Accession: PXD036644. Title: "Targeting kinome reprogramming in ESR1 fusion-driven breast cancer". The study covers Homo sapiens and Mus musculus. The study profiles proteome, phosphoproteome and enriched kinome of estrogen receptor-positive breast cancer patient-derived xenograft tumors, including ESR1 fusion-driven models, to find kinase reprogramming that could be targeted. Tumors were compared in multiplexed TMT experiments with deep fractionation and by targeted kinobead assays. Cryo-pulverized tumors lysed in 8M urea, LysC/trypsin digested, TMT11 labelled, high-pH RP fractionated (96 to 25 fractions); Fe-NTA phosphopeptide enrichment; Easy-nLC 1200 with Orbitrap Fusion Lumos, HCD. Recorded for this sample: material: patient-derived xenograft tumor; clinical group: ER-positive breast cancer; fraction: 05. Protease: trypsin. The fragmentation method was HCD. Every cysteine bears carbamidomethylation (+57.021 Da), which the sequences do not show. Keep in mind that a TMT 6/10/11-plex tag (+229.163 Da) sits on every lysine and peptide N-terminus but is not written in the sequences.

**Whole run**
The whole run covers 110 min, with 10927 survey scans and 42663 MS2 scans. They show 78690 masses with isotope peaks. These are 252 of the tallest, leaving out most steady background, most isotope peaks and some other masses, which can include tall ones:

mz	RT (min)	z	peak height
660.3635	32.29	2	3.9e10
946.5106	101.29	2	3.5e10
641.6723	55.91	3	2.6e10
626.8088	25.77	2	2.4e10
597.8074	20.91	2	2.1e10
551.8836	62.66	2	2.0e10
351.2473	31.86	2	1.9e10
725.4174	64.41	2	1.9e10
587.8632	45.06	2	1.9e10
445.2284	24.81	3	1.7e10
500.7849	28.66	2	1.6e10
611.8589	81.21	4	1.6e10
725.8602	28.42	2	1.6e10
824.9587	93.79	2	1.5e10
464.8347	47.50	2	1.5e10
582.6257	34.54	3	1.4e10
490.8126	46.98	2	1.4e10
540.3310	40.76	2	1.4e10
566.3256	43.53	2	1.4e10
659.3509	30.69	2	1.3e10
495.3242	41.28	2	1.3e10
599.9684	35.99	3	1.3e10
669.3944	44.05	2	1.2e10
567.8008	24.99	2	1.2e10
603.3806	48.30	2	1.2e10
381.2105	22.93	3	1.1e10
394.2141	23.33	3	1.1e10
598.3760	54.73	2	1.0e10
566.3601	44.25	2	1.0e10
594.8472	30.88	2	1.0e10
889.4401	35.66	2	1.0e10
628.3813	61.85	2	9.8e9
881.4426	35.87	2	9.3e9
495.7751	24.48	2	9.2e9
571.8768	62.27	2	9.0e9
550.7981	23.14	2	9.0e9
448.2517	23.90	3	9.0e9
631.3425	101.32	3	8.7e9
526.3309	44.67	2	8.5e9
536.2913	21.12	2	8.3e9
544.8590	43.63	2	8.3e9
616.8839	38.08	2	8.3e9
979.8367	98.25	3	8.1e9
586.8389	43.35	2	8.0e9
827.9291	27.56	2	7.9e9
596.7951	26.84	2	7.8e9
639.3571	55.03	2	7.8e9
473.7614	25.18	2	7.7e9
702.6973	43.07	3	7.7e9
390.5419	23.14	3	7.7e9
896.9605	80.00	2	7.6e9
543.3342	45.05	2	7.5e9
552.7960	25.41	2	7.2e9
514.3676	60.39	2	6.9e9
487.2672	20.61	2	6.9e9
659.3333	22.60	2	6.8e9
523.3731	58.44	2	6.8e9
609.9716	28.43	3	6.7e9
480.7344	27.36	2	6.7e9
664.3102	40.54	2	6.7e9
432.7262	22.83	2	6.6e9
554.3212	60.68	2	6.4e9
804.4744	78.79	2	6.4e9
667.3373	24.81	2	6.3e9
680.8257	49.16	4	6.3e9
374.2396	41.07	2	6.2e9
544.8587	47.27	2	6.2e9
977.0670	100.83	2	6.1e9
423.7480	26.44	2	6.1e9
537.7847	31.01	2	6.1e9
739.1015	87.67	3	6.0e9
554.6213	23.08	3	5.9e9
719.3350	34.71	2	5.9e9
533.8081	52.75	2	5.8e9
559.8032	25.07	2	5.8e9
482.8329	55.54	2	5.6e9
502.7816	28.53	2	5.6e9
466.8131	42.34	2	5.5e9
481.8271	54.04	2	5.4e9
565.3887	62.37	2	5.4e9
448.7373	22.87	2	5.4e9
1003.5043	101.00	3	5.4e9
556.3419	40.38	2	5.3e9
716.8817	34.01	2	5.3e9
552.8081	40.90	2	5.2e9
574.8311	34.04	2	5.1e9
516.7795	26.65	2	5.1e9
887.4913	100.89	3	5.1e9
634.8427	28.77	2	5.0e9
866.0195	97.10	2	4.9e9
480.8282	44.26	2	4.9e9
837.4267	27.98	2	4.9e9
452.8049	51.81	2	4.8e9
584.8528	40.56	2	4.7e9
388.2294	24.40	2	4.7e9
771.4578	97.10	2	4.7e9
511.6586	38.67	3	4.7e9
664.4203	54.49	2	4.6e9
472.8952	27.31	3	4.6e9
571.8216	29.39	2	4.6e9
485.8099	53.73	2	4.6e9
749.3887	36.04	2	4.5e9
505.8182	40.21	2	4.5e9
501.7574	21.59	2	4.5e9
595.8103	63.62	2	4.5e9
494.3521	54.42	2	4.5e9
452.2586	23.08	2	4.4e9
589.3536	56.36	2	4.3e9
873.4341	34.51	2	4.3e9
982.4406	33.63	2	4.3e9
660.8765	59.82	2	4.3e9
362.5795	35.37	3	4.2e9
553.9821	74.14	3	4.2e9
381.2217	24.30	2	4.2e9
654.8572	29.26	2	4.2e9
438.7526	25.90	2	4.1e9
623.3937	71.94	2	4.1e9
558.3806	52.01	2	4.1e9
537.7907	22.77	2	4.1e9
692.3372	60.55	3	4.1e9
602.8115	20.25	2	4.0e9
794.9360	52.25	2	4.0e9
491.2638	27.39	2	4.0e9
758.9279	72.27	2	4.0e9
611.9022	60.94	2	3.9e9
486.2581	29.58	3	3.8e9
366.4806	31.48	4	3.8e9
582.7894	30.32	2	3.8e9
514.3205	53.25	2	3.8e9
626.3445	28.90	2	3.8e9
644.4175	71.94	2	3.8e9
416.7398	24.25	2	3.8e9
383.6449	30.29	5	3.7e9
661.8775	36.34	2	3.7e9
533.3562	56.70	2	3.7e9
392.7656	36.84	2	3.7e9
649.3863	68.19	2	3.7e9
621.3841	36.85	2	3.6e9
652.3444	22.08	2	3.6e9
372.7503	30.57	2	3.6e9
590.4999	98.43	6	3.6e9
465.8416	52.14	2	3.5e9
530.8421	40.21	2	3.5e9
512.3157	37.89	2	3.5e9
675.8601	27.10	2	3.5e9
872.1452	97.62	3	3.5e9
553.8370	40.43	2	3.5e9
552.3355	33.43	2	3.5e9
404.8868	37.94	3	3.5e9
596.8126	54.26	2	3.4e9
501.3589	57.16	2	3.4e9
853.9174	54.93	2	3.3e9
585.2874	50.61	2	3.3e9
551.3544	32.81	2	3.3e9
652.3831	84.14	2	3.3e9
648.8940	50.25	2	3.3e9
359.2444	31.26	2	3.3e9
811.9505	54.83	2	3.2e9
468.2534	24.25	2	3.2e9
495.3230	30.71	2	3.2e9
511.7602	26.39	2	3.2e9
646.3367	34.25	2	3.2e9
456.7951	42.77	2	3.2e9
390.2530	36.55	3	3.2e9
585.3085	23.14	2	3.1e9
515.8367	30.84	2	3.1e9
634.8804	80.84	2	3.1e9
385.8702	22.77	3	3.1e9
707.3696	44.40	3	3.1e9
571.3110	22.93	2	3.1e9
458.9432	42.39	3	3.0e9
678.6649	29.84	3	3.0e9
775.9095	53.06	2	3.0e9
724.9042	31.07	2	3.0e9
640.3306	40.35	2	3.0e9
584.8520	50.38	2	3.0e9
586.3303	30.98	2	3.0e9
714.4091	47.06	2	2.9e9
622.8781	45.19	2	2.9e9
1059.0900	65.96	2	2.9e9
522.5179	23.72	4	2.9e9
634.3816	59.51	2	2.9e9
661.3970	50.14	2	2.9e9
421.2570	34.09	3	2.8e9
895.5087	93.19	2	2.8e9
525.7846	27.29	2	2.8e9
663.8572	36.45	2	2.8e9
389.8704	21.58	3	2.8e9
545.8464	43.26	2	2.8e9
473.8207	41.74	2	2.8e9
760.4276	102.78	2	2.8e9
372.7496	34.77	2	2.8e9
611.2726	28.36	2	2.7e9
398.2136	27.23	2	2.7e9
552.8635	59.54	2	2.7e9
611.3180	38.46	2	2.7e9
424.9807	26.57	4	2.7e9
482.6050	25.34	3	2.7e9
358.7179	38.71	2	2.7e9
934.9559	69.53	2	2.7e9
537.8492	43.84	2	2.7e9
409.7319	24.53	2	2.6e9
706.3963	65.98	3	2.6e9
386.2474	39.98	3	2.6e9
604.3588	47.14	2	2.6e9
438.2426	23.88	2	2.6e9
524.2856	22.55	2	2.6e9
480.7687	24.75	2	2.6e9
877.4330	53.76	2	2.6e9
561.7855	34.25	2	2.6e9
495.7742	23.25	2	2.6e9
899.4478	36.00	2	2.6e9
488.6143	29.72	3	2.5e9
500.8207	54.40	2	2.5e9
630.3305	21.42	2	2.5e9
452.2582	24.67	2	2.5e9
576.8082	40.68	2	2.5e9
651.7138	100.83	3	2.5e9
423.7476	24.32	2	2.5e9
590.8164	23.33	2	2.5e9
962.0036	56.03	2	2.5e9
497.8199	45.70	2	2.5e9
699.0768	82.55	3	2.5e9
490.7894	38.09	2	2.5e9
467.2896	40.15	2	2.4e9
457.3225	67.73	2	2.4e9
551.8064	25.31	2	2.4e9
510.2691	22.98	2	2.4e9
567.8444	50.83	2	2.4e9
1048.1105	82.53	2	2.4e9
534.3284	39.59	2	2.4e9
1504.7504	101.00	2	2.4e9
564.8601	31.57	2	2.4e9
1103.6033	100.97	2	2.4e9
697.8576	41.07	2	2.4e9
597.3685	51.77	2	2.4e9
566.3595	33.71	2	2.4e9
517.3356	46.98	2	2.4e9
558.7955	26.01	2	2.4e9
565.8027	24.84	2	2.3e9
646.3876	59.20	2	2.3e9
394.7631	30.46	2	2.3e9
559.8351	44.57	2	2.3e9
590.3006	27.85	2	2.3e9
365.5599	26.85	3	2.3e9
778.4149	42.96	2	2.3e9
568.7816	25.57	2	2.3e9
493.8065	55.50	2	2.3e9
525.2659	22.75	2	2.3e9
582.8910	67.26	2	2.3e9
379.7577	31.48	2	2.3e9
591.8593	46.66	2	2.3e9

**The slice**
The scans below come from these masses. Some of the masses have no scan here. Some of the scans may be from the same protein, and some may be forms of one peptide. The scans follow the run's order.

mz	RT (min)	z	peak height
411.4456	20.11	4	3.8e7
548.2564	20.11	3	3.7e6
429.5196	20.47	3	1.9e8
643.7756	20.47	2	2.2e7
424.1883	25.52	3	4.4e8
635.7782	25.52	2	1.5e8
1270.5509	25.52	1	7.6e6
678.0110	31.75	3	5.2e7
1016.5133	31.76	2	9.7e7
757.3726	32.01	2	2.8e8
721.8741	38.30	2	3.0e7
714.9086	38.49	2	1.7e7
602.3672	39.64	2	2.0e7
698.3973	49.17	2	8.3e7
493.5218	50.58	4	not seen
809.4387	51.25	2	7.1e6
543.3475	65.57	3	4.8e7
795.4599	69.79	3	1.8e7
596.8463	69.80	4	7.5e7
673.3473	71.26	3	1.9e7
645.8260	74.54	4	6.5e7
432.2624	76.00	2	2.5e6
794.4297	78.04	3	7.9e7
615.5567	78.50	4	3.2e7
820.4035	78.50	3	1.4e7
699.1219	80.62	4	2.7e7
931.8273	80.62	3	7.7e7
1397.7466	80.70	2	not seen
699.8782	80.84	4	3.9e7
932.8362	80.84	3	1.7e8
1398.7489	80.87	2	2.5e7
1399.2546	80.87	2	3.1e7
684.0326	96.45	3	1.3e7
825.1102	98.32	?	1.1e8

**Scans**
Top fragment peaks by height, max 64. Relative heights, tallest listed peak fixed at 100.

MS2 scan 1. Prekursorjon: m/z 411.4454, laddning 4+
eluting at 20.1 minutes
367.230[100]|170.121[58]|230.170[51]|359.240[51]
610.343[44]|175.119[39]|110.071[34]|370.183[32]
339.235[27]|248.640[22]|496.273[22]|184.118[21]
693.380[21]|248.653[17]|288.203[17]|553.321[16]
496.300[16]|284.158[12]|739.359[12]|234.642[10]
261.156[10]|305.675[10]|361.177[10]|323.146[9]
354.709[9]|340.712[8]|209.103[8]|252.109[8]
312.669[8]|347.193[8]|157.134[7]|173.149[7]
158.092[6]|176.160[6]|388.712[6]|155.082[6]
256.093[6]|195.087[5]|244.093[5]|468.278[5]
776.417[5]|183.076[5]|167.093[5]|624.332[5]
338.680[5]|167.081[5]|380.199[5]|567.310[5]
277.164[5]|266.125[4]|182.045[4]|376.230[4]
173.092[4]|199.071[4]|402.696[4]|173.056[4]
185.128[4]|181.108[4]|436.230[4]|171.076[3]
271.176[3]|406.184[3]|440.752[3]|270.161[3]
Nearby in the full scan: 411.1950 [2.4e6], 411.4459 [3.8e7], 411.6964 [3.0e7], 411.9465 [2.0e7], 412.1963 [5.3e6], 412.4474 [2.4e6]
Leading candidate: HEAGDM[+15.9949]M[+15.9949]GGHAIR
Est. probability: 99%
Could also be: nothing close
Source protein: Cathepsin B (Ctsb, P10605, Mus musculus)
Assignments: 367.230 b1+, 230.170 tag ion, 359.240 y3+, 610.343 y6+, 175.119 y1+, 110.071 imm H, 370.183 b5++, 339.235 a1+, 248.640 b2++, 496.273 b2+, 184.118 b1++, 693.380 y7-CH4SO+, 248.653 y4++, 288.203 y2+, 553.321 y5+, 496.300 y4+, 284.158 b3++, 739.359 b5+, 305.675 y6++, 361.177 b5-H2O++, 323.146 int(GGHA), 209.103 int(HA), 252.109 int(GGH), 312.669 b4++, 157.134 int(AI-CO), 158.092 y1-NH3+, 195.087 int(GH), 244.093 int(AGD), 468.278 a2+, 167.093 int(GH-CO), 624.332 b4+, 567.310 b3+, 277.164 y5++, 266.125 int(GHA), 173.056 int(GD), 185.128 int(AI), 181.108 int(HA-CO), 271.176 y2-NH3+

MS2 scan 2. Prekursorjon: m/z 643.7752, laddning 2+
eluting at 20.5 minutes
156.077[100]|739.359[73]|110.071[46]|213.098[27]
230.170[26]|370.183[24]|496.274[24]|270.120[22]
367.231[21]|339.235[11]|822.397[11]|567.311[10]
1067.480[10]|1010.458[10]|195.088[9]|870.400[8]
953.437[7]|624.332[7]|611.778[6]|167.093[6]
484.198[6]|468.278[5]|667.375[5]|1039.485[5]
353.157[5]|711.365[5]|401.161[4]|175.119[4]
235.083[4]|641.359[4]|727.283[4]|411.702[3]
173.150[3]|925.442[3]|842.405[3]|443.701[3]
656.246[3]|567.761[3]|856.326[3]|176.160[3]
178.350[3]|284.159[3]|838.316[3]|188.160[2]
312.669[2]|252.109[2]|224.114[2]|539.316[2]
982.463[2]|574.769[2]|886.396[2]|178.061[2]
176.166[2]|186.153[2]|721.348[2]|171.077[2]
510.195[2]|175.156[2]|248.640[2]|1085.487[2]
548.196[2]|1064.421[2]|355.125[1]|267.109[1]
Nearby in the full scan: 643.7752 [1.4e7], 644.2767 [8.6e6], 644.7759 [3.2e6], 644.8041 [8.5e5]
Relative to scan 1, this peptide measures about 356.22 Da lighter. Recurring here: that scan's b1+, b2+, b3+, b4+, b5+ and b5++.
Leading candidate: HEAGDM[+15.9949]MGGH
Est. probability: 98%
Could also be: nothing close
Source protein: Cathepsin B (Ctsb, P10605, Mus musculus)
Assignments: 156.077 y1+, 739.359 b5+, 110.071 imm H, 213.098 y2+, 230.170 tag ion, 370.183 b5++, 496.274 b2+, 270.120 y3+, 367.231 b1+, 339.235 a1+, 822.397 b6-CH4SO+, 567.311 b3+, 1067.480 b9-CH4SO+, 1010.458 b8-CH4SO+, 195.088 y2-H2O+, 953.437 b7-CH4SO+, 624.332 b4+, 611.778 precursor-CH4SO++, 484.198 y5-CH4SO+, 468.278 a2+, 711.365 a5+, 401.161 y4+, 727.283 y8-CH4SO+, 443.701 b6++, 656.246 y7-CH4SO+, 856.326 y9-CH4SO+, 252.109 y3-H2O+, 539.316 a3+, 886.396 b6+, 721.348 b5-H2O+, 548.196 y5+

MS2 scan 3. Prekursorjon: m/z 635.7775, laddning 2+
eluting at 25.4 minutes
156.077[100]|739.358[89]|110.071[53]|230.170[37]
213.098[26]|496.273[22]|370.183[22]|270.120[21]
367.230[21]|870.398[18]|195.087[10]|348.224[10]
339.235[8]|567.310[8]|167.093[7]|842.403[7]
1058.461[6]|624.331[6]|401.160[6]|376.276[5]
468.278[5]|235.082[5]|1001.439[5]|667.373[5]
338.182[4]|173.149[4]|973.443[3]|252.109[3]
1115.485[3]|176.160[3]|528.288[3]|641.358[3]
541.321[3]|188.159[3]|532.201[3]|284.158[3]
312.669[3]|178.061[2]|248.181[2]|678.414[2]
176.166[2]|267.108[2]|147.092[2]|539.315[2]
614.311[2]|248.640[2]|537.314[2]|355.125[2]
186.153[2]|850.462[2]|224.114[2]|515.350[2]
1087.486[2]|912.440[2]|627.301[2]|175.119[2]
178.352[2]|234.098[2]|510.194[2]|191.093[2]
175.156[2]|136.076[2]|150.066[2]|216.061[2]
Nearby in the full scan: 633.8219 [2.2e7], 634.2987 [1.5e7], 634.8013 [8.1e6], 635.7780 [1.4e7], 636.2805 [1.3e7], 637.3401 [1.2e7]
Compared with scan 2, this peptide measures about 16.00 Da lighter. Recurring here: scan 2's b3+, b4+, b5+, b5++, y1+, y2+, y3+ and y4+. Moved by the same mass: that scan's b6+ to 870.398, y5+ to 532.201.
Leading candidate: HEAGDMMGGH
Est. probability: 99%
Could also be: nothing close
Source protein: Cathepsin B (Ctsb, P10605, Mus musculus)
Assignments: 156.077 y1+, 739.358 b5+, 110.071 imm H, 230.170 tag ion, 213.098 y2+, 496.273 b2+, 370.183 b5++, 270.120 y3+, 367.230 b1+, 870.398 b6+, 195.087 y2-H2O+, 339.235 a1+, 567.310 b3+, 842.403 a6+, 1058.461 b8+, 624.331 b4+, 401.160 y4+, 468.278 a2+, 1001.439 b7+, 973.443 a7+, 252.109 y3-H2O+, 1115.485 b9+, 532.201 y5+, 539.315 a3+, 1087.486 a9+

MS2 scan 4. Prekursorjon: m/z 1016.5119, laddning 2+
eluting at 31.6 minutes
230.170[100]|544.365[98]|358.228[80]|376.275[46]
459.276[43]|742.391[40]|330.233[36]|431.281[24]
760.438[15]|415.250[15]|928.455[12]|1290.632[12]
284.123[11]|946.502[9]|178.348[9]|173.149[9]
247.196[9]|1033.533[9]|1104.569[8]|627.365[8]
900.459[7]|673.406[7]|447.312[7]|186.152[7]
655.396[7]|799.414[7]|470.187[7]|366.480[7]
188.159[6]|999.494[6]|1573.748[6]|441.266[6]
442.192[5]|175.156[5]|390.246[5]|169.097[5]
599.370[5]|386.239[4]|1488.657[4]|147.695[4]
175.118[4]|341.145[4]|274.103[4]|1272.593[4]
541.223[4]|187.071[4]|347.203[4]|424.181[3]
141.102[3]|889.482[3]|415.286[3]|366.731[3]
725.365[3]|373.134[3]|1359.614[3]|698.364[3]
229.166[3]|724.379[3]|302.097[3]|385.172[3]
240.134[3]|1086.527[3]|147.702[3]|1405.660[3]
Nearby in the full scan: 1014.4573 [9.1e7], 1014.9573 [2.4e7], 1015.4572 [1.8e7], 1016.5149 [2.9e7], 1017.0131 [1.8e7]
Leading candidate: QTPADGEASGESEPAK
Est. probability: 99%
Could also be: nothing close
Source protein: Solute carrier family 12 member 2 (SLC12A2, P55011)
Assignments: 230.170 tag ion, 544.365 y3+, 358.228 b1+, 376.275 y1+, 459.276 b2+, 742.391 b5+, 330.233 a1+, 431.281 a2+, 760.438 y5+, 928.455 b7+, 1290.632 y11+, 284.123 int(PAD), 946.502 y7+, 1033.533 y8+, 1104.569 y9+, 627.365 b4+, 900.459 a7+, 673.406 y4+, 447.312 y2+, 655.396 y4-H2O+, 799.414 b6+, 470.187 int(PADGE), 999.494 b8+, 1573.748 y14+, 441.266 b2-H2O+, 169.097 int(PA), 599.370 a4+, 1488.657 b13+, 341.145 int(PADG), 274.103 int(SGE), 1272.593 b11+, 541.223 int(PADGEA), 187.071 int(AD), 141.102 int(PA-CO), 889.482 y6+, 725.365 b5-NH3+, 373.134 int(ADGE), 1359.614 b12+, 724.379 b5-H2O+, 302.097 int(DGE), 385.172 int(TPAD), 1086.527 b9+, 1405.660 y12+

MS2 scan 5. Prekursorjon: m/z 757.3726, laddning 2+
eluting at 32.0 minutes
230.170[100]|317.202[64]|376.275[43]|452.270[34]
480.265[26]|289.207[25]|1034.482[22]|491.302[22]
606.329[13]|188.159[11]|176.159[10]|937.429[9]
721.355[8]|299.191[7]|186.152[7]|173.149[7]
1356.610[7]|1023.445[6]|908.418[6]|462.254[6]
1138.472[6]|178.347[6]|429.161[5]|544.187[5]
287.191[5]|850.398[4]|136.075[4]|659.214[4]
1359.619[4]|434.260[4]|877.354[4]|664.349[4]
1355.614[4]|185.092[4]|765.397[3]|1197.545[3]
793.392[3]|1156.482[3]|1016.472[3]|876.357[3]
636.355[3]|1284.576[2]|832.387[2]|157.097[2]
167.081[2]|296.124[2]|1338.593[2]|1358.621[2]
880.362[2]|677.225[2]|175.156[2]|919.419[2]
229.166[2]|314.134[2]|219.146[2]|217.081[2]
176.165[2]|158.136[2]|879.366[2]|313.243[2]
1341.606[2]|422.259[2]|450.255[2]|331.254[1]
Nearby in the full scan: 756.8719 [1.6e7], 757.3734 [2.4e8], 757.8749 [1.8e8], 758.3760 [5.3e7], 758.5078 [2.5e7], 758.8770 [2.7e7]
Leading candidate: SYPSEDDDK
Est. probability: 99%
Could also be: nothing close
Source protein: Chromobox protein homolog 1 (CBX1, P83916)
Assignments: 230.170 tag ion, 317.202 b1+, 376.275 y1+, 452.270 a2+, 480.265 b2+, 289.207 a1+, 1034.482 y7+, 491.302 y2+, 606.329 y3+, 937.429 y6+, 721.355 y4+, 1023.445 b7+, 908.418 b6+, 462.254 b2-H2O+, 1138.472 b8+, 429.161 int(PSED), 544.187 int(PSEDD), 850.398 y5+, 136.075 imm Y, 659.214 int(PSEDDD), 664.349 b4+, 185.092 int(PS), 765.397 a5+, 1197.545 y8+, 793.392 b5+, 1016.472 y7-H2O+, 636.355 a4+, 832.387 y5-H2O+, 157.097 int(PS-CO), 167.081 int(PS-H2O), 296.124 int(PSE-H2O), 919.419 y6-H2O+, 314.134 int(PSE), 217.081 int(SE)

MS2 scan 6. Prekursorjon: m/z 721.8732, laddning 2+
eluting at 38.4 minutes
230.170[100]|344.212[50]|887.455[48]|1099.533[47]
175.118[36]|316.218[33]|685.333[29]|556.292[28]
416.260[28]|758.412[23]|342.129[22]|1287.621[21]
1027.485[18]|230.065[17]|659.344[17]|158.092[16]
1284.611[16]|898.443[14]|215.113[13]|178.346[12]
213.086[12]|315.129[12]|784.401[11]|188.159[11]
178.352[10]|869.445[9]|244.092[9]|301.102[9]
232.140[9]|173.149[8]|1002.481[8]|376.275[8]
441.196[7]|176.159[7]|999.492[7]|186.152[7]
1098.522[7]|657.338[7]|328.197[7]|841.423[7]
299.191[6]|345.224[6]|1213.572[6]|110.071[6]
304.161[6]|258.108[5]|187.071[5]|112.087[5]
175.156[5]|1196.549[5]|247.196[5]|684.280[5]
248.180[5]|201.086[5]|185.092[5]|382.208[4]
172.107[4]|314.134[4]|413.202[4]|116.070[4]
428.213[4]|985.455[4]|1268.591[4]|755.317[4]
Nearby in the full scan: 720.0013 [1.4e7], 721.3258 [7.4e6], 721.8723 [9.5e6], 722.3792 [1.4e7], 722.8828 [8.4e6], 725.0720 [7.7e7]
Leading candidate: no reliable match

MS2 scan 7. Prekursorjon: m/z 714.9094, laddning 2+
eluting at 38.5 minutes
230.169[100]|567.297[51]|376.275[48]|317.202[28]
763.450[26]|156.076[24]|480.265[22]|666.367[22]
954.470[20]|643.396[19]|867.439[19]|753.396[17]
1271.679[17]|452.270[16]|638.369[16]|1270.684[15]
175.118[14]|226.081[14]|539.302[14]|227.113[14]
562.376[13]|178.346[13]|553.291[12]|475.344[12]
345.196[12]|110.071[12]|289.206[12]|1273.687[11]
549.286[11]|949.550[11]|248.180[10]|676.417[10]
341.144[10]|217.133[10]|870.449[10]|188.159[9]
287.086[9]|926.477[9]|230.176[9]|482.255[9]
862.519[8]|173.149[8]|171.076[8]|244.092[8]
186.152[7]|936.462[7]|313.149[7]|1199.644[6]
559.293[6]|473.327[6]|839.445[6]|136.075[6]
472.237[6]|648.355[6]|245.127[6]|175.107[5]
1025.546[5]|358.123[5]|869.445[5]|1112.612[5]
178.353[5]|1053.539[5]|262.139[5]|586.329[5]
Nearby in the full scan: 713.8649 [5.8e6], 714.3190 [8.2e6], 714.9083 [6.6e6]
Leading candidate: SYSVSNSVK
Est. probability: 99%
Could also be: nothing close
Source protein: Cathepsin B (Ctsb, P10605, Mus musculus)
Assignments: 230.169 tag ion, 567.297 b3+, 376.275 y1+, 317.202 b1+, 763.450 y5+, 480.265 b2+, 666.367 b4+, 954.470 b7+, 867.439 b6+, 753.396 b5+, 452.270 a2+, 638.369 a4+, 539.302 a3+, 562.376 y3+, 475.344 y2+, 289.206 a1+, 549.286 b3-H2O+, 949.550 y7+, 676.417 y4+, 926.477 a7+, 862.519 y6+, 936.462 b7-H2O+, 839.445 a6+, 136.075 imm Y, 648.355 b4-H2O+, 1025.546 a8+, 1112.612 y8+, 1053.539 b8+

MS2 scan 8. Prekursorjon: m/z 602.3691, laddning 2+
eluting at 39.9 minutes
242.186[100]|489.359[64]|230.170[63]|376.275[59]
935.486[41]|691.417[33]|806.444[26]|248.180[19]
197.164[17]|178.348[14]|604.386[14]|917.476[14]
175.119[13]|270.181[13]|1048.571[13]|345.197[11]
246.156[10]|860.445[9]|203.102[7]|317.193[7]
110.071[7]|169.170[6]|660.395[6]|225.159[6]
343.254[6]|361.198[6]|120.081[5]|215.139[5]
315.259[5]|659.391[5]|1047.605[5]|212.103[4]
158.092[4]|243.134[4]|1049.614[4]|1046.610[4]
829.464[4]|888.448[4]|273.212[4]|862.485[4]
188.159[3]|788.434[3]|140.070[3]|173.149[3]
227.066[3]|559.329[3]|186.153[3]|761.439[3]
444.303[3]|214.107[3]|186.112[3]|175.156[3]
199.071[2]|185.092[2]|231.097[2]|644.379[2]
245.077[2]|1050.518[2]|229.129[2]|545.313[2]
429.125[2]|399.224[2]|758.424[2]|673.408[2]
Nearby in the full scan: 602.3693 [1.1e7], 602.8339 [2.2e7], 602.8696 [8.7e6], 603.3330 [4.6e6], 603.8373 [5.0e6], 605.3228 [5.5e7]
Leading candidate: LTTPADK
Est. probability: 65%
Could also be: LSTRRWR (confidence 10%)
Source protein: Neutral amino acid transporter 9 (SLC38A9, Q8NBW4), if the peptide is right
Assignments (first sequence): 230.170 tag ion, 376.275 y1+, 343.254 b1+, 315.259 a1+, 659.391 y4+, 444.303 b2+, 545.313 y3-NH3+

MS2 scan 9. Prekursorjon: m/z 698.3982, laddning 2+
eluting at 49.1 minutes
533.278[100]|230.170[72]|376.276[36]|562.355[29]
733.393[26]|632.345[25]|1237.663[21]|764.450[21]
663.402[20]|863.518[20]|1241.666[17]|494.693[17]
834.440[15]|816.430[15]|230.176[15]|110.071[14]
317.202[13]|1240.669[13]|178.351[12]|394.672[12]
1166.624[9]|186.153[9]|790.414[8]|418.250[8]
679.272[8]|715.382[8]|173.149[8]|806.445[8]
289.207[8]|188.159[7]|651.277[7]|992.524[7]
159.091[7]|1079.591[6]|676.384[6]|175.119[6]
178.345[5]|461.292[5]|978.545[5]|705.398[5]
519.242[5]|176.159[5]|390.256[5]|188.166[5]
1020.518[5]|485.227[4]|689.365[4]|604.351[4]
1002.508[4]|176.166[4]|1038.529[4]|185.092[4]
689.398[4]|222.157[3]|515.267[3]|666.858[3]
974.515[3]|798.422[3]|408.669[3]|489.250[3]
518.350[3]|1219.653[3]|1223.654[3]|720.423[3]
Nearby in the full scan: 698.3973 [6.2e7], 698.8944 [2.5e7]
Leading candidate: STDVTTWK
Est. probability: 99%
Could also be: nothing close
Source protein: Inter-alpha-trypsin inhibitor heavy chain H3 (Itih3, Q61704, Mus musculus)
Assignments: 533.278 b3+, 230.170 tag ion, 376.276 y1+, 562.355 y2+, 733.393 b5+, 632.345 b4+, 764.450 y4+, 663.402 y3+, 863.518 y5+, 834.440 b6+, 816.430 b6-H2O+, 317.202 b1+, 418.250 b2+, 715.382 b5-H2O+, 806.445 a6+, 289.207 a1+, 992.524 a7+, 159.091 imm W, 1079.591 y7+, 978.545 y6+, 705.398 a5+, 390.256 a2+, 1020.518 b7+, 604.351 a4+, 1002.508 b7-H2O+, 689.398 precursor-H2O++, 515.267 b3-H2O+

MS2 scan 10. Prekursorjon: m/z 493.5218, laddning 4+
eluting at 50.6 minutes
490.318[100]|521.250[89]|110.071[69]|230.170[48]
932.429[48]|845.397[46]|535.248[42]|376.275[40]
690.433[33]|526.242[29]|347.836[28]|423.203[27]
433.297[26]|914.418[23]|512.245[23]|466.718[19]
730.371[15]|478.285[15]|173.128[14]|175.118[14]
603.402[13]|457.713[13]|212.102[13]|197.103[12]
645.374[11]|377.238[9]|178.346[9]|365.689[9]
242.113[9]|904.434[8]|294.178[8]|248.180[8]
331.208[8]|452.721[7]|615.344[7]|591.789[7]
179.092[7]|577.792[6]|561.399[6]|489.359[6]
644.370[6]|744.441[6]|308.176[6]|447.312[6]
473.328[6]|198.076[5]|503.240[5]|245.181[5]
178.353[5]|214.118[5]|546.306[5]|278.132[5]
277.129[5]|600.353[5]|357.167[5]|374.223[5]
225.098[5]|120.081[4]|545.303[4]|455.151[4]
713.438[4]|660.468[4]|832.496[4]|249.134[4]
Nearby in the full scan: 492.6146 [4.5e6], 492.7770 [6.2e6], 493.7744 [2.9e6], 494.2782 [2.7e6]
Leading candidate: FTHDDSHLVSLGGK
Est. probability: 99%
Could also be: nothing close
Source protein: Echinoderm microtubule-associated protein-like 3 (EML3, Q32P44)
Assignments: 490.318 y3+, 110.071 imm H, 230.170 tag ion, 932.429 b6+, 845.397 b5+, 535.248 b7++, 376.275 y1+, 690.433 y5+, 526.242 b7-H2O++, 423.203 b5++, 433.297 y2+, 914.418 b6-H2O+, 466.718 b6++, 730.371 b4+, 478.285 b2+, 603.402 y4+, 457.713 b6-H2O++, 197.103 int(SH-CO), 377.238 b1+, 365.689 b4++, 904.434 a6+, 615.344 b3+, 591.789 b8++, 308.176 b3++, 357.167 b7+++, 225.098 int(SH), 120.081 imm F, 455.151 int(HDDS)

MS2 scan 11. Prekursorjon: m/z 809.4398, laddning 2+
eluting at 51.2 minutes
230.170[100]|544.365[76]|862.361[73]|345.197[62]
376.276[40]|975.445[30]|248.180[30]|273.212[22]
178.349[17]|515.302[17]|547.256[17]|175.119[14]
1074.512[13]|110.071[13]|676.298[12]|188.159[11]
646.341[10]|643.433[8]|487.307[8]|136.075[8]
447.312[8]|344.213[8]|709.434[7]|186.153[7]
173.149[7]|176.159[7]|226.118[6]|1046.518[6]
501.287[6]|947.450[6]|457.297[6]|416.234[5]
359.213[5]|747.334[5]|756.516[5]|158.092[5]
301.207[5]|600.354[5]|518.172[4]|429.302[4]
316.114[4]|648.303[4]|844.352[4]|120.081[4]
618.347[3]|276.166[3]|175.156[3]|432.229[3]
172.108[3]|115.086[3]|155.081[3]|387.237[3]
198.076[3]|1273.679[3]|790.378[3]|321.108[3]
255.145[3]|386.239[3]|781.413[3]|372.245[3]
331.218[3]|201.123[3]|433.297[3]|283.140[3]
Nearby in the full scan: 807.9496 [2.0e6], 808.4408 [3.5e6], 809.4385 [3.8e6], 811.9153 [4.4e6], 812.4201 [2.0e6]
Leading candidate: N[+0.9840]SDEADLVPAK
Est. probability: 99%
Could also be: nothing close
Source protein: Chromobox protein homolog 1 (CBX1, P83916)
Assignments: 230.170 tag ion, 544.365 y3+, 862.361 b6+, 345.197 b1+, 376.276 y1+, 975.445 b7+, 547.256 b3+, 1074.512 b8+, 676.298 b4+, 643.433 y4+, 447.312 y2+, 1046.518 a8+, 947.450 a7+, 747.334 b5+, 756.516 y5+, 429.302 y2-H2O+, 316.114 int(DEA), 648.303 a4+, 844.352 b6-H2O+, 432.229 b2+, 1273.679 y10+

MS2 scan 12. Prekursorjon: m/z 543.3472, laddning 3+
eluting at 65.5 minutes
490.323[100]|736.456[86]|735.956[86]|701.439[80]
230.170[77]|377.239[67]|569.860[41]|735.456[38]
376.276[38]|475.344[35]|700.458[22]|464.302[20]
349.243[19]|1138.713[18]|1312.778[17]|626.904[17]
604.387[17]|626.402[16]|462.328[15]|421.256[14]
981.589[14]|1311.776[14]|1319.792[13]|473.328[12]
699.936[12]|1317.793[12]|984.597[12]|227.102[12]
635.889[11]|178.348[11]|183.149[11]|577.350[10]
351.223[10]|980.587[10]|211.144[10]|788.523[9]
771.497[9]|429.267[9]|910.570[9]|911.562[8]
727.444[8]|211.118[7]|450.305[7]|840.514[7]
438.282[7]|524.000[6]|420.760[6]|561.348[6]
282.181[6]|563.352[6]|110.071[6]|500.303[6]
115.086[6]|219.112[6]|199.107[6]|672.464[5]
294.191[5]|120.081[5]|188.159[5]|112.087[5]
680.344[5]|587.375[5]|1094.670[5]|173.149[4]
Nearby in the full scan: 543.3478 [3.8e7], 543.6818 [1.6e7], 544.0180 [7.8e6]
Leading candidate: FIPLARPEVK
Est. probability: 99%
Could also be: nothing close
Source protein: Deoxynucleoside triphosphate triphosphohydrolase SAMHD1 (SAMHD1, Q9Y3Z3)
Assignments: 490.323 b2+, 701.439 y4+, 230.170 tag ion, 377.239 b1+, 569.860 y8++, 376.276 y1+, 475.344 y2+, 700.458 b4+, 464.302 b6++, 349.243 a1+, 1138.713 y8+, 626.904 y9++ 13C, 604.387 y3+, 626.402 y9++, 462.328 a2+, 227.102 int(PE), 183.149 int(IP-CO), 577.350 b8++, 351.223 y4++, 211.144 int(IP), 771.497 b5+, 910.570 b6-NH3+, 840.514 y5-NH3+, 438.282 int(PLAR), 420.760 y5-NH3++, 561.348 y8-NH3++, 282.181 int(PLA), 199.107 int(PE-CO), 672.464 a4+, 120.081 imm F, 112.087 imm R-NH3, 587.375 b3+

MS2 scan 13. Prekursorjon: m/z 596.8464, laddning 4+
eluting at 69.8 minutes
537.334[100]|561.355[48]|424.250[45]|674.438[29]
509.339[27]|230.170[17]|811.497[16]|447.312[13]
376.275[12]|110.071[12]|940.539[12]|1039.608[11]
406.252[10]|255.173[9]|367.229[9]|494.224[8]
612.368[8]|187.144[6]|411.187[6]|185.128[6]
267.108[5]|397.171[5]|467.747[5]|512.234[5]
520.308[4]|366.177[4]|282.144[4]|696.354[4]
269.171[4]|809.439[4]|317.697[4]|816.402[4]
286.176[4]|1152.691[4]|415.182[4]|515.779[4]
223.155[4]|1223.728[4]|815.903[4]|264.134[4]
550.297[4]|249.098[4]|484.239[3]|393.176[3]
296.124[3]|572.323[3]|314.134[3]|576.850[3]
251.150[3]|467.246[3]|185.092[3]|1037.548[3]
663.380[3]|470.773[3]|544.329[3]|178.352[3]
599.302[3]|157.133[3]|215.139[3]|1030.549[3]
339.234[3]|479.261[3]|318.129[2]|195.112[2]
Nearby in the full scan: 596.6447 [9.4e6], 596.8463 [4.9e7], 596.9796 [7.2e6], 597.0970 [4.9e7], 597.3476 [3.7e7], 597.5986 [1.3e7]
Leading candidate: HGLPPSETIAIVEHINAK
Est. probability: 99%
Could also be: nothing close
Source protein: Pyridoxal phosphate homeostasis protein (PLPBP, O94903)
Assignments: 537.334 b3+, 561.355 y3+, 424.250 b2+, 674.438 y4+, 509.339 a3+, 230.170 tag ion, 811.497 y5+, 447.312 y2+, 376.275 y1+, 110.071 imm H, 940.539 y6+, 1039.608 y7+, 406.252 y5++, 367.229 b1+, 612.368 y9++, 187.144 int(TI-CO), 411.187 int(PPSE), 185.128 int(IA), 267.108 int(EH), 512.234 int(PPSET), 520.308 y7++, 366.177 int(VEH), 282.144 int(PPS), 269.171 b3++, 317.697 b4++, 286.176 int(TIA), 1152.691 y8+, 415.182 int(PSET), 515.779 b8-H2O++, 223.155 int(HI-CO), 1223.728 y9+, 264.134 int(PPS-H2O), 249.098 int(EH-H2O), 296.124 int(PSE-H2O), 572.323 b9-H2O++, 314.134 int(PSE), 576.850 y8++, 251.150 int(HI), 185.092 int(PS), 470.773 y6++, 544.329 y3-NH3+, 599.302 int(PSETIA), 157.133 int(IA-CO), 215.139 int(TI), 1030.549 b8-H2O+, 339.234 a1+, 479.261 int(IVEH), 318.129 int(SET), 195.112 int(PP)

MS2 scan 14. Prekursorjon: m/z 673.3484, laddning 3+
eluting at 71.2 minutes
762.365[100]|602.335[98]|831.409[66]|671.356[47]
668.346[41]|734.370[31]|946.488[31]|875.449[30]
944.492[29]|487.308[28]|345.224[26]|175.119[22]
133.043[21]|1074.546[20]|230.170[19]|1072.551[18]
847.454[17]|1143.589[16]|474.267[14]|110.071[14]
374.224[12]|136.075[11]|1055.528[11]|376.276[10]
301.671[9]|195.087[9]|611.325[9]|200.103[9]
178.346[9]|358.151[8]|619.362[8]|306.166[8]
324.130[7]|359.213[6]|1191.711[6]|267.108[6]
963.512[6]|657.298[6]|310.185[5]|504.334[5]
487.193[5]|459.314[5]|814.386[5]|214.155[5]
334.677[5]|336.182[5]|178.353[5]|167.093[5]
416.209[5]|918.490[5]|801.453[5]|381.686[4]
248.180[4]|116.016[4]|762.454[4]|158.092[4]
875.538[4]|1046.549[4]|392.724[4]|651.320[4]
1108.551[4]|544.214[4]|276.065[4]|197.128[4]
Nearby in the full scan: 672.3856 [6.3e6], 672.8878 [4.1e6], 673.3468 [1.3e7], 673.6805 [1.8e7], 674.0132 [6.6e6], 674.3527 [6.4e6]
Leading candidate: GSLDCLAQIYGHEGLR
Est. probability: 99%
Could also be: nothing close
Source protein: Mitochondrial basic amino acids transporter (SLC25A29, Q8N8R3)
Assignments: 762.365 b5+, 602.335 b4+, 831.409 y7+, 668.346 y6+, 734.370 a5+, 946.488 b7+, 875.449 b6+, 944.492 y8+, 487.308 b3+, 345.224 y3+, 175.119 y1+, 133.043 imm C(cam), 1074.546 b8+, 230.170 tag ion, 1072.551 y9+, 847.454 a6+, 1143.589 y10+, 474.267 y4+, 110.071 imm H, 374.224 b2+, 136.075 imm Y, 1055.528 y9-NH3+, 195.087 int(GH), 611.325 y5+, 200.103 int(AQ), 358.151 int(YGH), 306.166 y5++, 324.130 int(GHE), 267.108 int(HE), 487.193 int(YGHE), 459.314 a3+, 814.386 y7-NH3+, 334.677 y6++, 167.093 int(GH-CO), 416.209 y7++, 918.490 a7+, 158.092 y1-NH3+, 1046.549 a8+, 651.320 y6-NH3+, 276.065 int(DC)

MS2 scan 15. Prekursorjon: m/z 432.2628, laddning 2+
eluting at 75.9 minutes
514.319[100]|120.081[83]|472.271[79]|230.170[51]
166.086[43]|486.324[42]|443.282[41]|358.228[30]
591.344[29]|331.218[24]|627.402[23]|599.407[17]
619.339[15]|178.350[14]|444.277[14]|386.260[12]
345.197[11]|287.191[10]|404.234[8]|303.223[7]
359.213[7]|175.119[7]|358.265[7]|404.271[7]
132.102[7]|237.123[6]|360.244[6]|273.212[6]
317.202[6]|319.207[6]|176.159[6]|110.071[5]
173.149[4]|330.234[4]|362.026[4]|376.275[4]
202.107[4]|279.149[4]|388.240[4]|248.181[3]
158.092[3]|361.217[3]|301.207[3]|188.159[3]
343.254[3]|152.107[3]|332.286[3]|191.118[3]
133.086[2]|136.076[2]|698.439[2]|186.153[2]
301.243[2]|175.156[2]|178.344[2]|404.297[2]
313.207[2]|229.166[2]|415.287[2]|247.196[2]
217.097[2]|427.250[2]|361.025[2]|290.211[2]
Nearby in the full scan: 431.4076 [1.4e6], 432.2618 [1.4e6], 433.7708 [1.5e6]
Leading candidate: GVGALAF
Est. probability: 95%
Could also be: nothing close
Source protein: Echinoderm microtubule-associated protein-like 3 (EML3, Q32P44)
Assignments: 514.319 b4+, 120.081 imm F, 230.170 tag ion, 166.086 y1+, 486.324 a4+, 443.282 b3+, 627.402 b5+, 599.407 a5+, 386.260 b2+, 287.191 b1+, 358.265 a2+, 237.123 y2+, 698.439 b6+, 415.287 a3+

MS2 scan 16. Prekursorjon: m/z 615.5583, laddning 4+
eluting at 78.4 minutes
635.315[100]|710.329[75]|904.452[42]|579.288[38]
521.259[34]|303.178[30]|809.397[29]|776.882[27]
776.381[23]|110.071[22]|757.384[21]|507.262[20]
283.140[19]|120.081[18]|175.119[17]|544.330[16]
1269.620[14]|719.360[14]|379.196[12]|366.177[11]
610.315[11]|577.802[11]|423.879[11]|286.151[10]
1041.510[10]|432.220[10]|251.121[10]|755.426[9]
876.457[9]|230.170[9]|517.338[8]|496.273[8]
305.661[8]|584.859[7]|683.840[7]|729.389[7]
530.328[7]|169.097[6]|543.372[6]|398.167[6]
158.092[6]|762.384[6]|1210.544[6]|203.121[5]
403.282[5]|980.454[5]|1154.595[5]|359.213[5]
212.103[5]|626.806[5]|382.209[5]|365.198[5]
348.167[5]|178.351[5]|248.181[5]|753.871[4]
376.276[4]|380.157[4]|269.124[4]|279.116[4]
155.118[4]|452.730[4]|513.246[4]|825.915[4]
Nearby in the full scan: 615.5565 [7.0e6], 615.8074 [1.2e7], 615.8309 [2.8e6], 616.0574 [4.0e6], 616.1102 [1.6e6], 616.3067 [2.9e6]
Leading candidate: EHNFFHLDPANVVMFEQR
Est. probability: 99%
Could also be: nothing close
Source protein: UDP-N-acetylhexosamine pyrophosphorylase-like protein 1 (UAP1L1, Q3KQV9)
Assignments: 635.315 b8++, 710.329 y5+, 904.452 b5+, 579.288 y4+, 521.259 b6++, 303.178 y2+, 809.397 y6+, 776.882 b11++ 13C, 776.381 b11++, 110.071 imm H, 757.384 b4+, 283.140 int(PAN), 120.081 imm F, 175.119 y1+, 1269.620 b8+, 719.360 b10++, 379.196 b4++, 366.177 int(HLD), 610.315 b3+, 577.802 b7++, 423.879 b8+++, 286.151 y2-NH3+, 1041.510 b6+, 432.220 y3+, 251.121 int(MF-CO), 876.457 a5+, 230.170 tag ion, 496.273 b2+, 305.661 b3++, 683.840 b9++, 729.389 a4+, 169.097 int(PA), 398.167 int(DPAN), 158.092 y1-NH3+, 1154.595 b7+, 359.213 b1+, 626.806 b8-NH3++, 382.209 int(PANV), 279.116 int(MF), 452.730 b5++, 513.246 int(FHLD), 825.915 b12++

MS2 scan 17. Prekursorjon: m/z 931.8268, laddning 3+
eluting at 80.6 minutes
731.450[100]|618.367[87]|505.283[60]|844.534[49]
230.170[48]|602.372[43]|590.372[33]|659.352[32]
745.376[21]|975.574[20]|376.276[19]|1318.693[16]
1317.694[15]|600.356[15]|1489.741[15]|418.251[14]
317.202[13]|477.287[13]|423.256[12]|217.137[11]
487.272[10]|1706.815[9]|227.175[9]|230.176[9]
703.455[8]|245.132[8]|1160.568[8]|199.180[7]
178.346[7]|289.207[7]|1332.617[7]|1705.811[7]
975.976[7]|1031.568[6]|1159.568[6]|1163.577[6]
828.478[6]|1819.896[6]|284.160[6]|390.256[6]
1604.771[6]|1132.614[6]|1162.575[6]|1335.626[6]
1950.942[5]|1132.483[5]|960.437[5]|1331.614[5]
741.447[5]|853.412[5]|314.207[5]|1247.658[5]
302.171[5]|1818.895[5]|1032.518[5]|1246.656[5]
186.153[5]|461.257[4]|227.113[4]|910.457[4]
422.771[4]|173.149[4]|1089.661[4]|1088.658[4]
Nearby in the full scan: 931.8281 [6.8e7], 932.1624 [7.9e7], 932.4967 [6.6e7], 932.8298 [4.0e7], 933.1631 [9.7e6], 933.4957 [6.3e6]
Leading candidate: STSIIIMLTDGDANTGESRPEK
Est. probability: 99%
Could also be: nothing close
Source protein: Inter-alpha-trypsin inhibitor heavy chain H3 (Itih3, Q61704, Mus musculus)
Assignments: 731.450 b5+, 618.367 b4+, 505.283 b3+, 844.534 b6+, 230.170 tag ion, 602.372 y3+, 590.372 a4+, 659.352 y10++, 745.376 y12++, 975.574 b7+, 376.276 y1+, 1318.693 y10+ 13C, 1317.694 y10+, 600.356 b4-H2O+, 1489.741 y12+, 418.251 b2+, 317.202 b1+, 477.287 a3+, 423.256 y5++, 217.137 int(IM-CO), 487.272 b3-H2O+, 1706.815 y14+ 13C, 227.175 int(II), 703.455 a5+, 245.132 int(IM), 199.180 int(II-CO), 289.207 a1+, 1705.811 y14+, 1031.568 y7+, 828.478 y5-NH3+, 1819.896 y15+ 13C, 284.160 int(TSI-H2O), 390.256 a2+, 1604.771 y13+, 1132.614 y8+, 741.447 y4-NH3+, 853.412 y14++, 314.207 int(SII), 1247.658 y9+ 13C, 302.171 int(TSI), 1818.895 y15+, 1246.656 y9+, 1089.661 b8+ 13C, 1088.658 b8+

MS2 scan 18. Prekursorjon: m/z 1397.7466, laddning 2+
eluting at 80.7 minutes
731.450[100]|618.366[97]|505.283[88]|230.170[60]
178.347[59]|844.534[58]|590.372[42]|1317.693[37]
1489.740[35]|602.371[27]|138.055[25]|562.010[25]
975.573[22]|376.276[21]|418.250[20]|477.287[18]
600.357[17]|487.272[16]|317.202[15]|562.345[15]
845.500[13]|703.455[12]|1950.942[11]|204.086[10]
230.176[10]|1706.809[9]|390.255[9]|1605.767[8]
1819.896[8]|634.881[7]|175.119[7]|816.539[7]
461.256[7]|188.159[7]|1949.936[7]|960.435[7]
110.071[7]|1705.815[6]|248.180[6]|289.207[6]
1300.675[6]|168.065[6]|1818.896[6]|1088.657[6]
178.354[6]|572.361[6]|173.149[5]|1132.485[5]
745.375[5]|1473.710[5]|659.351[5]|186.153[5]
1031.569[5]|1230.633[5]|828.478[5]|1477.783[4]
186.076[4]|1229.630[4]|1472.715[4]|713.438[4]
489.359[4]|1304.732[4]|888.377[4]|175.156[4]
Leading candidate: STSIIIMLTDGDANTGESRPEK with an M+1 precursor
Est. probability: 90%
Could also be: nothing close
Source protein: Inter-alpha-trypsin inhibitor heavy chain H3 (Itih3, Q61704, Mus musculus)
Assignments: 731.450 b5+, 618.366 b4+, 505.283 b3+, 230.170 tag ion, 844.534 b6+, 590.372 a4+, 1317.693 y10+, 1489.740 y12+, 602.371 y3+, 975.573 b7+, 376.276 y1+, 418.250 b2+, 477.287 a3+, 600.357 b4-H2O+, 487.272 b3-H2O+, 317.202 b1+, 845.500 y5+, 703.455 a5+, 1950.942 y16+ 13C, 1706.809 y14+ 13C, 390.255 a2+, 1819.896 y15+ 13C, 816.539 a6+, 1949.936 y16+, 1705.815 y14+, 289.207 a1+, 1300.675 y10-NH3+, 1818.896 y15+, 1088.657 b8+, 745.375 y12++, 1473.710 y12-NH3+ 13C, 1031.569 y7+, 1230.633 y21-NH3++, 828.478 y5-NH3+, 1229.630 y9-NH3+, 1472.715 y12-NH3+, 713.438 b5-H2O+, 1304.732 b10+

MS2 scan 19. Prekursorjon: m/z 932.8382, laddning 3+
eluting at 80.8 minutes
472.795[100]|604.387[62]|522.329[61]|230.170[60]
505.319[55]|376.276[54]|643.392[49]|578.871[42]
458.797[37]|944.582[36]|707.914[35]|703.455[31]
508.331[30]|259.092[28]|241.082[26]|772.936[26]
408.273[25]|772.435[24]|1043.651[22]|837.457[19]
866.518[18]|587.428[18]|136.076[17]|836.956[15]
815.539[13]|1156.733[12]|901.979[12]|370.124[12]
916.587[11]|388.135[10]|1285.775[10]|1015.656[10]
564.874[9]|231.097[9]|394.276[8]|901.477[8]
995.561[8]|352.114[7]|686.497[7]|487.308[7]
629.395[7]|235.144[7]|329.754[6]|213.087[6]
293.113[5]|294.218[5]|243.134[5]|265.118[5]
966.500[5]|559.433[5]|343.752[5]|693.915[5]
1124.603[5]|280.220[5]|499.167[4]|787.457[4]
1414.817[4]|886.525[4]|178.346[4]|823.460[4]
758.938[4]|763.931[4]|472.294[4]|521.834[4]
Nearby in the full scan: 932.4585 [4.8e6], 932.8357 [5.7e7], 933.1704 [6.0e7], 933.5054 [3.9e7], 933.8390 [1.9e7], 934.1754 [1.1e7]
Leading candidate: KVEEVLEEEEEEYVVEK
Est. probability: 99%
Could also be: nothing close
Source protein: Chromobox protein homolog 1 (CBX1, P83916)
Assignments: 472.795 b4++, 604.387 y3+, 522.329 b5++, 230.170 tag ion, 505.319 y2+, 376.276 y1+, 643.392 b7++, 578.871 b6++, 944.582 b4+, 707.914 b8++, 703.455 y4+, 259.092 int(EE), 241.082 int(EE-H2O), 772.936 b9++ 13C, 408.273 b3++, 772.435 b9++, 1043.651 b5+, 837.457 b10++ 13C, 866.518 y5+, 587.428 b1+, 136.076 imm Y, 836.956 b10++, 815.539 b3+, 1156.733 b6+, 901.979 b11++ 13C, 370.124 int(EEE-H2O), 916.587 a4+, 388.135 int(EEE), 1285.775 b7+, 1015.656 a5+, 231.097 int(EE-CO), 901.477 b11++, 995.561 y6+, 686.497 b2+, 487.308 y2-H2O+, 293.113 int(EY), 294.218 b1++, 243.134 int(LE), 265.118 int(EY-CO), 559.433 a1+, 343.752 b2++, 1124.603 y7+, 1414.817 b8+

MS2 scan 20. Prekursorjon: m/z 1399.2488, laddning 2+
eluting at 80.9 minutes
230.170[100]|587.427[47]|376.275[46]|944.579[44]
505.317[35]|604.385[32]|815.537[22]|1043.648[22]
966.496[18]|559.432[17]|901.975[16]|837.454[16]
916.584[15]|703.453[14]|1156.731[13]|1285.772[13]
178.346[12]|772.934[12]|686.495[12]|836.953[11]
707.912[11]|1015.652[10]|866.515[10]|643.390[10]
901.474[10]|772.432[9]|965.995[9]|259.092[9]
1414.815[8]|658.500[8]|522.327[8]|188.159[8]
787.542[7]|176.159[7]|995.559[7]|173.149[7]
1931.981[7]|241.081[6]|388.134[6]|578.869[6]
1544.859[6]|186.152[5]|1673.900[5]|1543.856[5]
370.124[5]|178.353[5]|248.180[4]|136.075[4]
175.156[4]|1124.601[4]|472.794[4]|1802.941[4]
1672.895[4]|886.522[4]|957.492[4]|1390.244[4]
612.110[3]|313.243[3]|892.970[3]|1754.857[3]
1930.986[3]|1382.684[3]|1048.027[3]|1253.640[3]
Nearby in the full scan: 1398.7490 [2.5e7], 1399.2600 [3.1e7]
Leading candidate: KVEEVLEEEEEEYVVEK with an M+1 precursor
Est. probability: 99%
Could also be: nothing close
Source protein: Chromobox protein homolog 1 (CBX1, P83916)
Assignments: 230.170 tag ion, 587.427 b1+, 376.275 y1+, 944.579 b4+, 505.317 y2+, 604.385 y3+, 815.537 b3+, 1043.648 b5+, 966.496 b12++ 13C, 559.432 a1+, 901.975 b11++ 13C, 837.454 b10++ 13C, 916.584 a4+, 703.453 y4+, 1156.731 b6+, 1285.772 b7+, 772.934 b9++ 13C, 686.495 b2+, 836.953 b10++, 707.912 b8++, 1015.652 a5+, 866.515 y5+, 901.474 b11++, 772.432 b9++, 965.995 b12++, 259.092 int(EE), 1414.815 b8+, 658.500 a2+, 787.542 a3+, 995.559 y6+, 1931.981 b12+ 13C, 241.081 int(EE-H2O), 388.134 int(EEE), 1544.859 b9+ 13C, 1673.900 b10+ 13C, 1543.856 b9+, 370.124 int(EEE-H2O), 136.075 imm Y, 1124.601 y7+, 1672.895 b10+, 1390.244 precursor-NH3++, 892.970 b11-NH3++, 1930.986 b12+, 1382.684 y9+, 1253.640 y8+

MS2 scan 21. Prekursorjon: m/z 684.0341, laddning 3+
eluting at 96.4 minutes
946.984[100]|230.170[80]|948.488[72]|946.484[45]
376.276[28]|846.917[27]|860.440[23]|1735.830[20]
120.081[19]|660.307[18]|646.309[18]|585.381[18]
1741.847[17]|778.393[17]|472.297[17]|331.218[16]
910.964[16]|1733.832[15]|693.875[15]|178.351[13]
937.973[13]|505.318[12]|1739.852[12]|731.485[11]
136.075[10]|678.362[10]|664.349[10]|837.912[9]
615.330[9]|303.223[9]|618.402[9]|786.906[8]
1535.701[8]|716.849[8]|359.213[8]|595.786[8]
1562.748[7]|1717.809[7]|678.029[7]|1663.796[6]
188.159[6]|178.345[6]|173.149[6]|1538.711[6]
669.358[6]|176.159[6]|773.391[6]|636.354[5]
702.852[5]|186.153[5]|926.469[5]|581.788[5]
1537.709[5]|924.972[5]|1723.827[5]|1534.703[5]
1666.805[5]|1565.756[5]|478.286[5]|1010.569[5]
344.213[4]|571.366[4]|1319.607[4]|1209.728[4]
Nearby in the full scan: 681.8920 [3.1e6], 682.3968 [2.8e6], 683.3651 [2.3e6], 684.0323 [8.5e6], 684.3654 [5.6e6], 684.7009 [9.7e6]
Leading candidate: TFGENYVQELLEK + a sodium ion in place of a proton (+21.982 Da) (site open)
Est. probability: 90%
Could also be: nothing close
Source protein: Pyridoxal phosphate homeostasis protein (PLPBP, O94903)
Assignments: 230.170 tag ion, 376.276 y1+, 860.440 y12++, 120.081 imm F, 778.393 b5+, 331.218 b1+, 693.875 y9++, 505.318 y2+, 731.485 y4+, 136.075 imm Y, 678.362 precursor-NH3+++, 664.349 b4+, 303.223 a1+, 618.402 y3+, 786.906 y11++, 678.029 precursor-H2O+++, 636.354 a4+, 478.286 b2+, 1010.569 y6+, 1319.607 b9+

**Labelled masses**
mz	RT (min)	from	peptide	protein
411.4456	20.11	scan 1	HEAGDM[+15.9949]M[+15.9949]GGHAIR	Ctsb
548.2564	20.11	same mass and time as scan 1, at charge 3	HEAGDM[+15.9949]M[+15.9949]GGHAIR	Ctsb
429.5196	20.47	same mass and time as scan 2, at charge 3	HEAGDM[+15.9949]MGGH	Ctsb
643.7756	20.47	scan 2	HEAGDM[+15.9949]MGGH	Ctsb
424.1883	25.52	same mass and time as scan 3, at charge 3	HEAGDMMGGH	Ctsb
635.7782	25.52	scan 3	HEAGDMMGGH	Ctsb
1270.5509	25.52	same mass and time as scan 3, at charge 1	HEAGDMMGGH	Ctsb
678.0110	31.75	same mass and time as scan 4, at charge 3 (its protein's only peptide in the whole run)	QTPADGEASGESEPAK	SLC12A2 (rests on one peptide)
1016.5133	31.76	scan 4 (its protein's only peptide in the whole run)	QTPADGEASGESEPAK	SLC12A2 (rests on one peptide)
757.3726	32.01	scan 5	SYPSEDDDK	CBX1
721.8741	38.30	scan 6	unlabelled	-
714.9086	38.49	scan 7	SYSVSNSVK	Ctsb
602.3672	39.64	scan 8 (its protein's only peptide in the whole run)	LTTPADK (uncertain)	SLC38A9, if the peptide is right (rests on one peptide)
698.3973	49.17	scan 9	STDVTTWK	Itih3
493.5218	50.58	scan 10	FTHDDSHLVSLGGK	EML3
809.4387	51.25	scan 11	N[+0.9840]SDEADLVPAK	CBX1
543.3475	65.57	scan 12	FIPLARPEVK	SAMHD1
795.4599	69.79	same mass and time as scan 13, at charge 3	HGLPPSETIAIVEHINAK	PLPBP
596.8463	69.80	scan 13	HGLPPSETIAIVEHINAK	PLPBP
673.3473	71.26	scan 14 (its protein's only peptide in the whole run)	GSLDCLAQIYGHEGLR	SLC25A29 (rests on one peptide)
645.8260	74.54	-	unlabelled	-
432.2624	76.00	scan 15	GVGALAF	EML3
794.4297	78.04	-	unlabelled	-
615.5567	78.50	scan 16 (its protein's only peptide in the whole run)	EHNFFHLDPANVVMFEQR	UAP1L1 (rests on one peptide)
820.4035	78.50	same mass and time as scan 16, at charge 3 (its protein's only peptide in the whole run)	EHNFFHLDPANVVMFEQR	UAP1L1 (rests on one peptide)
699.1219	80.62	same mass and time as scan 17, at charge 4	STSIIIMLTDGDANTGESRPEK	Itih3
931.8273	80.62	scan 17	STSIIIMLTDGDANTGESRPEK	Itih3
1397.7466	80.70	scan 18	STSIIIMLTDGDANTGESRPEK with an M+1 precursor	Itih3
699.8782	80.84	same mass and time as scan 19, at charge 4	KVEEVLEEEEEEYVVEK	CBX1
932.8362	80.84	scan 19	KVEEVLEEEEEEYVVEK	CBX1
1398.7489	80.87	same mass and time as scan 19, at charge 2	KVEEVLEEEEEEYVVEK	CBX1
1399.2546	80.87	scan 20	KVEEVLEEEEEEYVVEK with an M+1 precursor	CBX1
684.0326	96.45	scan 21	TFGENYVQELLEK + a sodium ion in place of a proton (+21.982 Da) (site open)	PLPBP
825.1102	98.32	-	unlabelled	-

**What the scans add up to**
- Scans 1, 2, 3 and 7: 3 peptides of Cathepsin B (Ctsb, P10605, Mus musculus). These scans cover residues 229-237 and 269-281 of its 339 residues.
- Scans 5, 11, 19 and 20: 3 peptides of Chromobox protein homolog 1 (CBX1, P83916). These scans cover residues 9-25, 140-150 and 172-180 of its 185 residues.
- Scans 9, 17 and 18: 2 peptides of Inter-alpha-trypsin inhibitor heavy chain H3 (Itih3, Q61704, Mus musculus). These scans cover residues 326-333 and 386-407 of its 889 residues.
- Scans 10 and 15: 2 peptides of Echinoderm microtubule-associated protein-like 3 (EML3, Q32P44). These scans cover residues 361-367 and 847-860 of its 896 residues.
- Scans 13 and 21: 2 peptides of Pyridoxal phosphate homeostasis protein (PLPBP, O94903). These scans cover residues 64-76 and 154-171 of its 275 residues.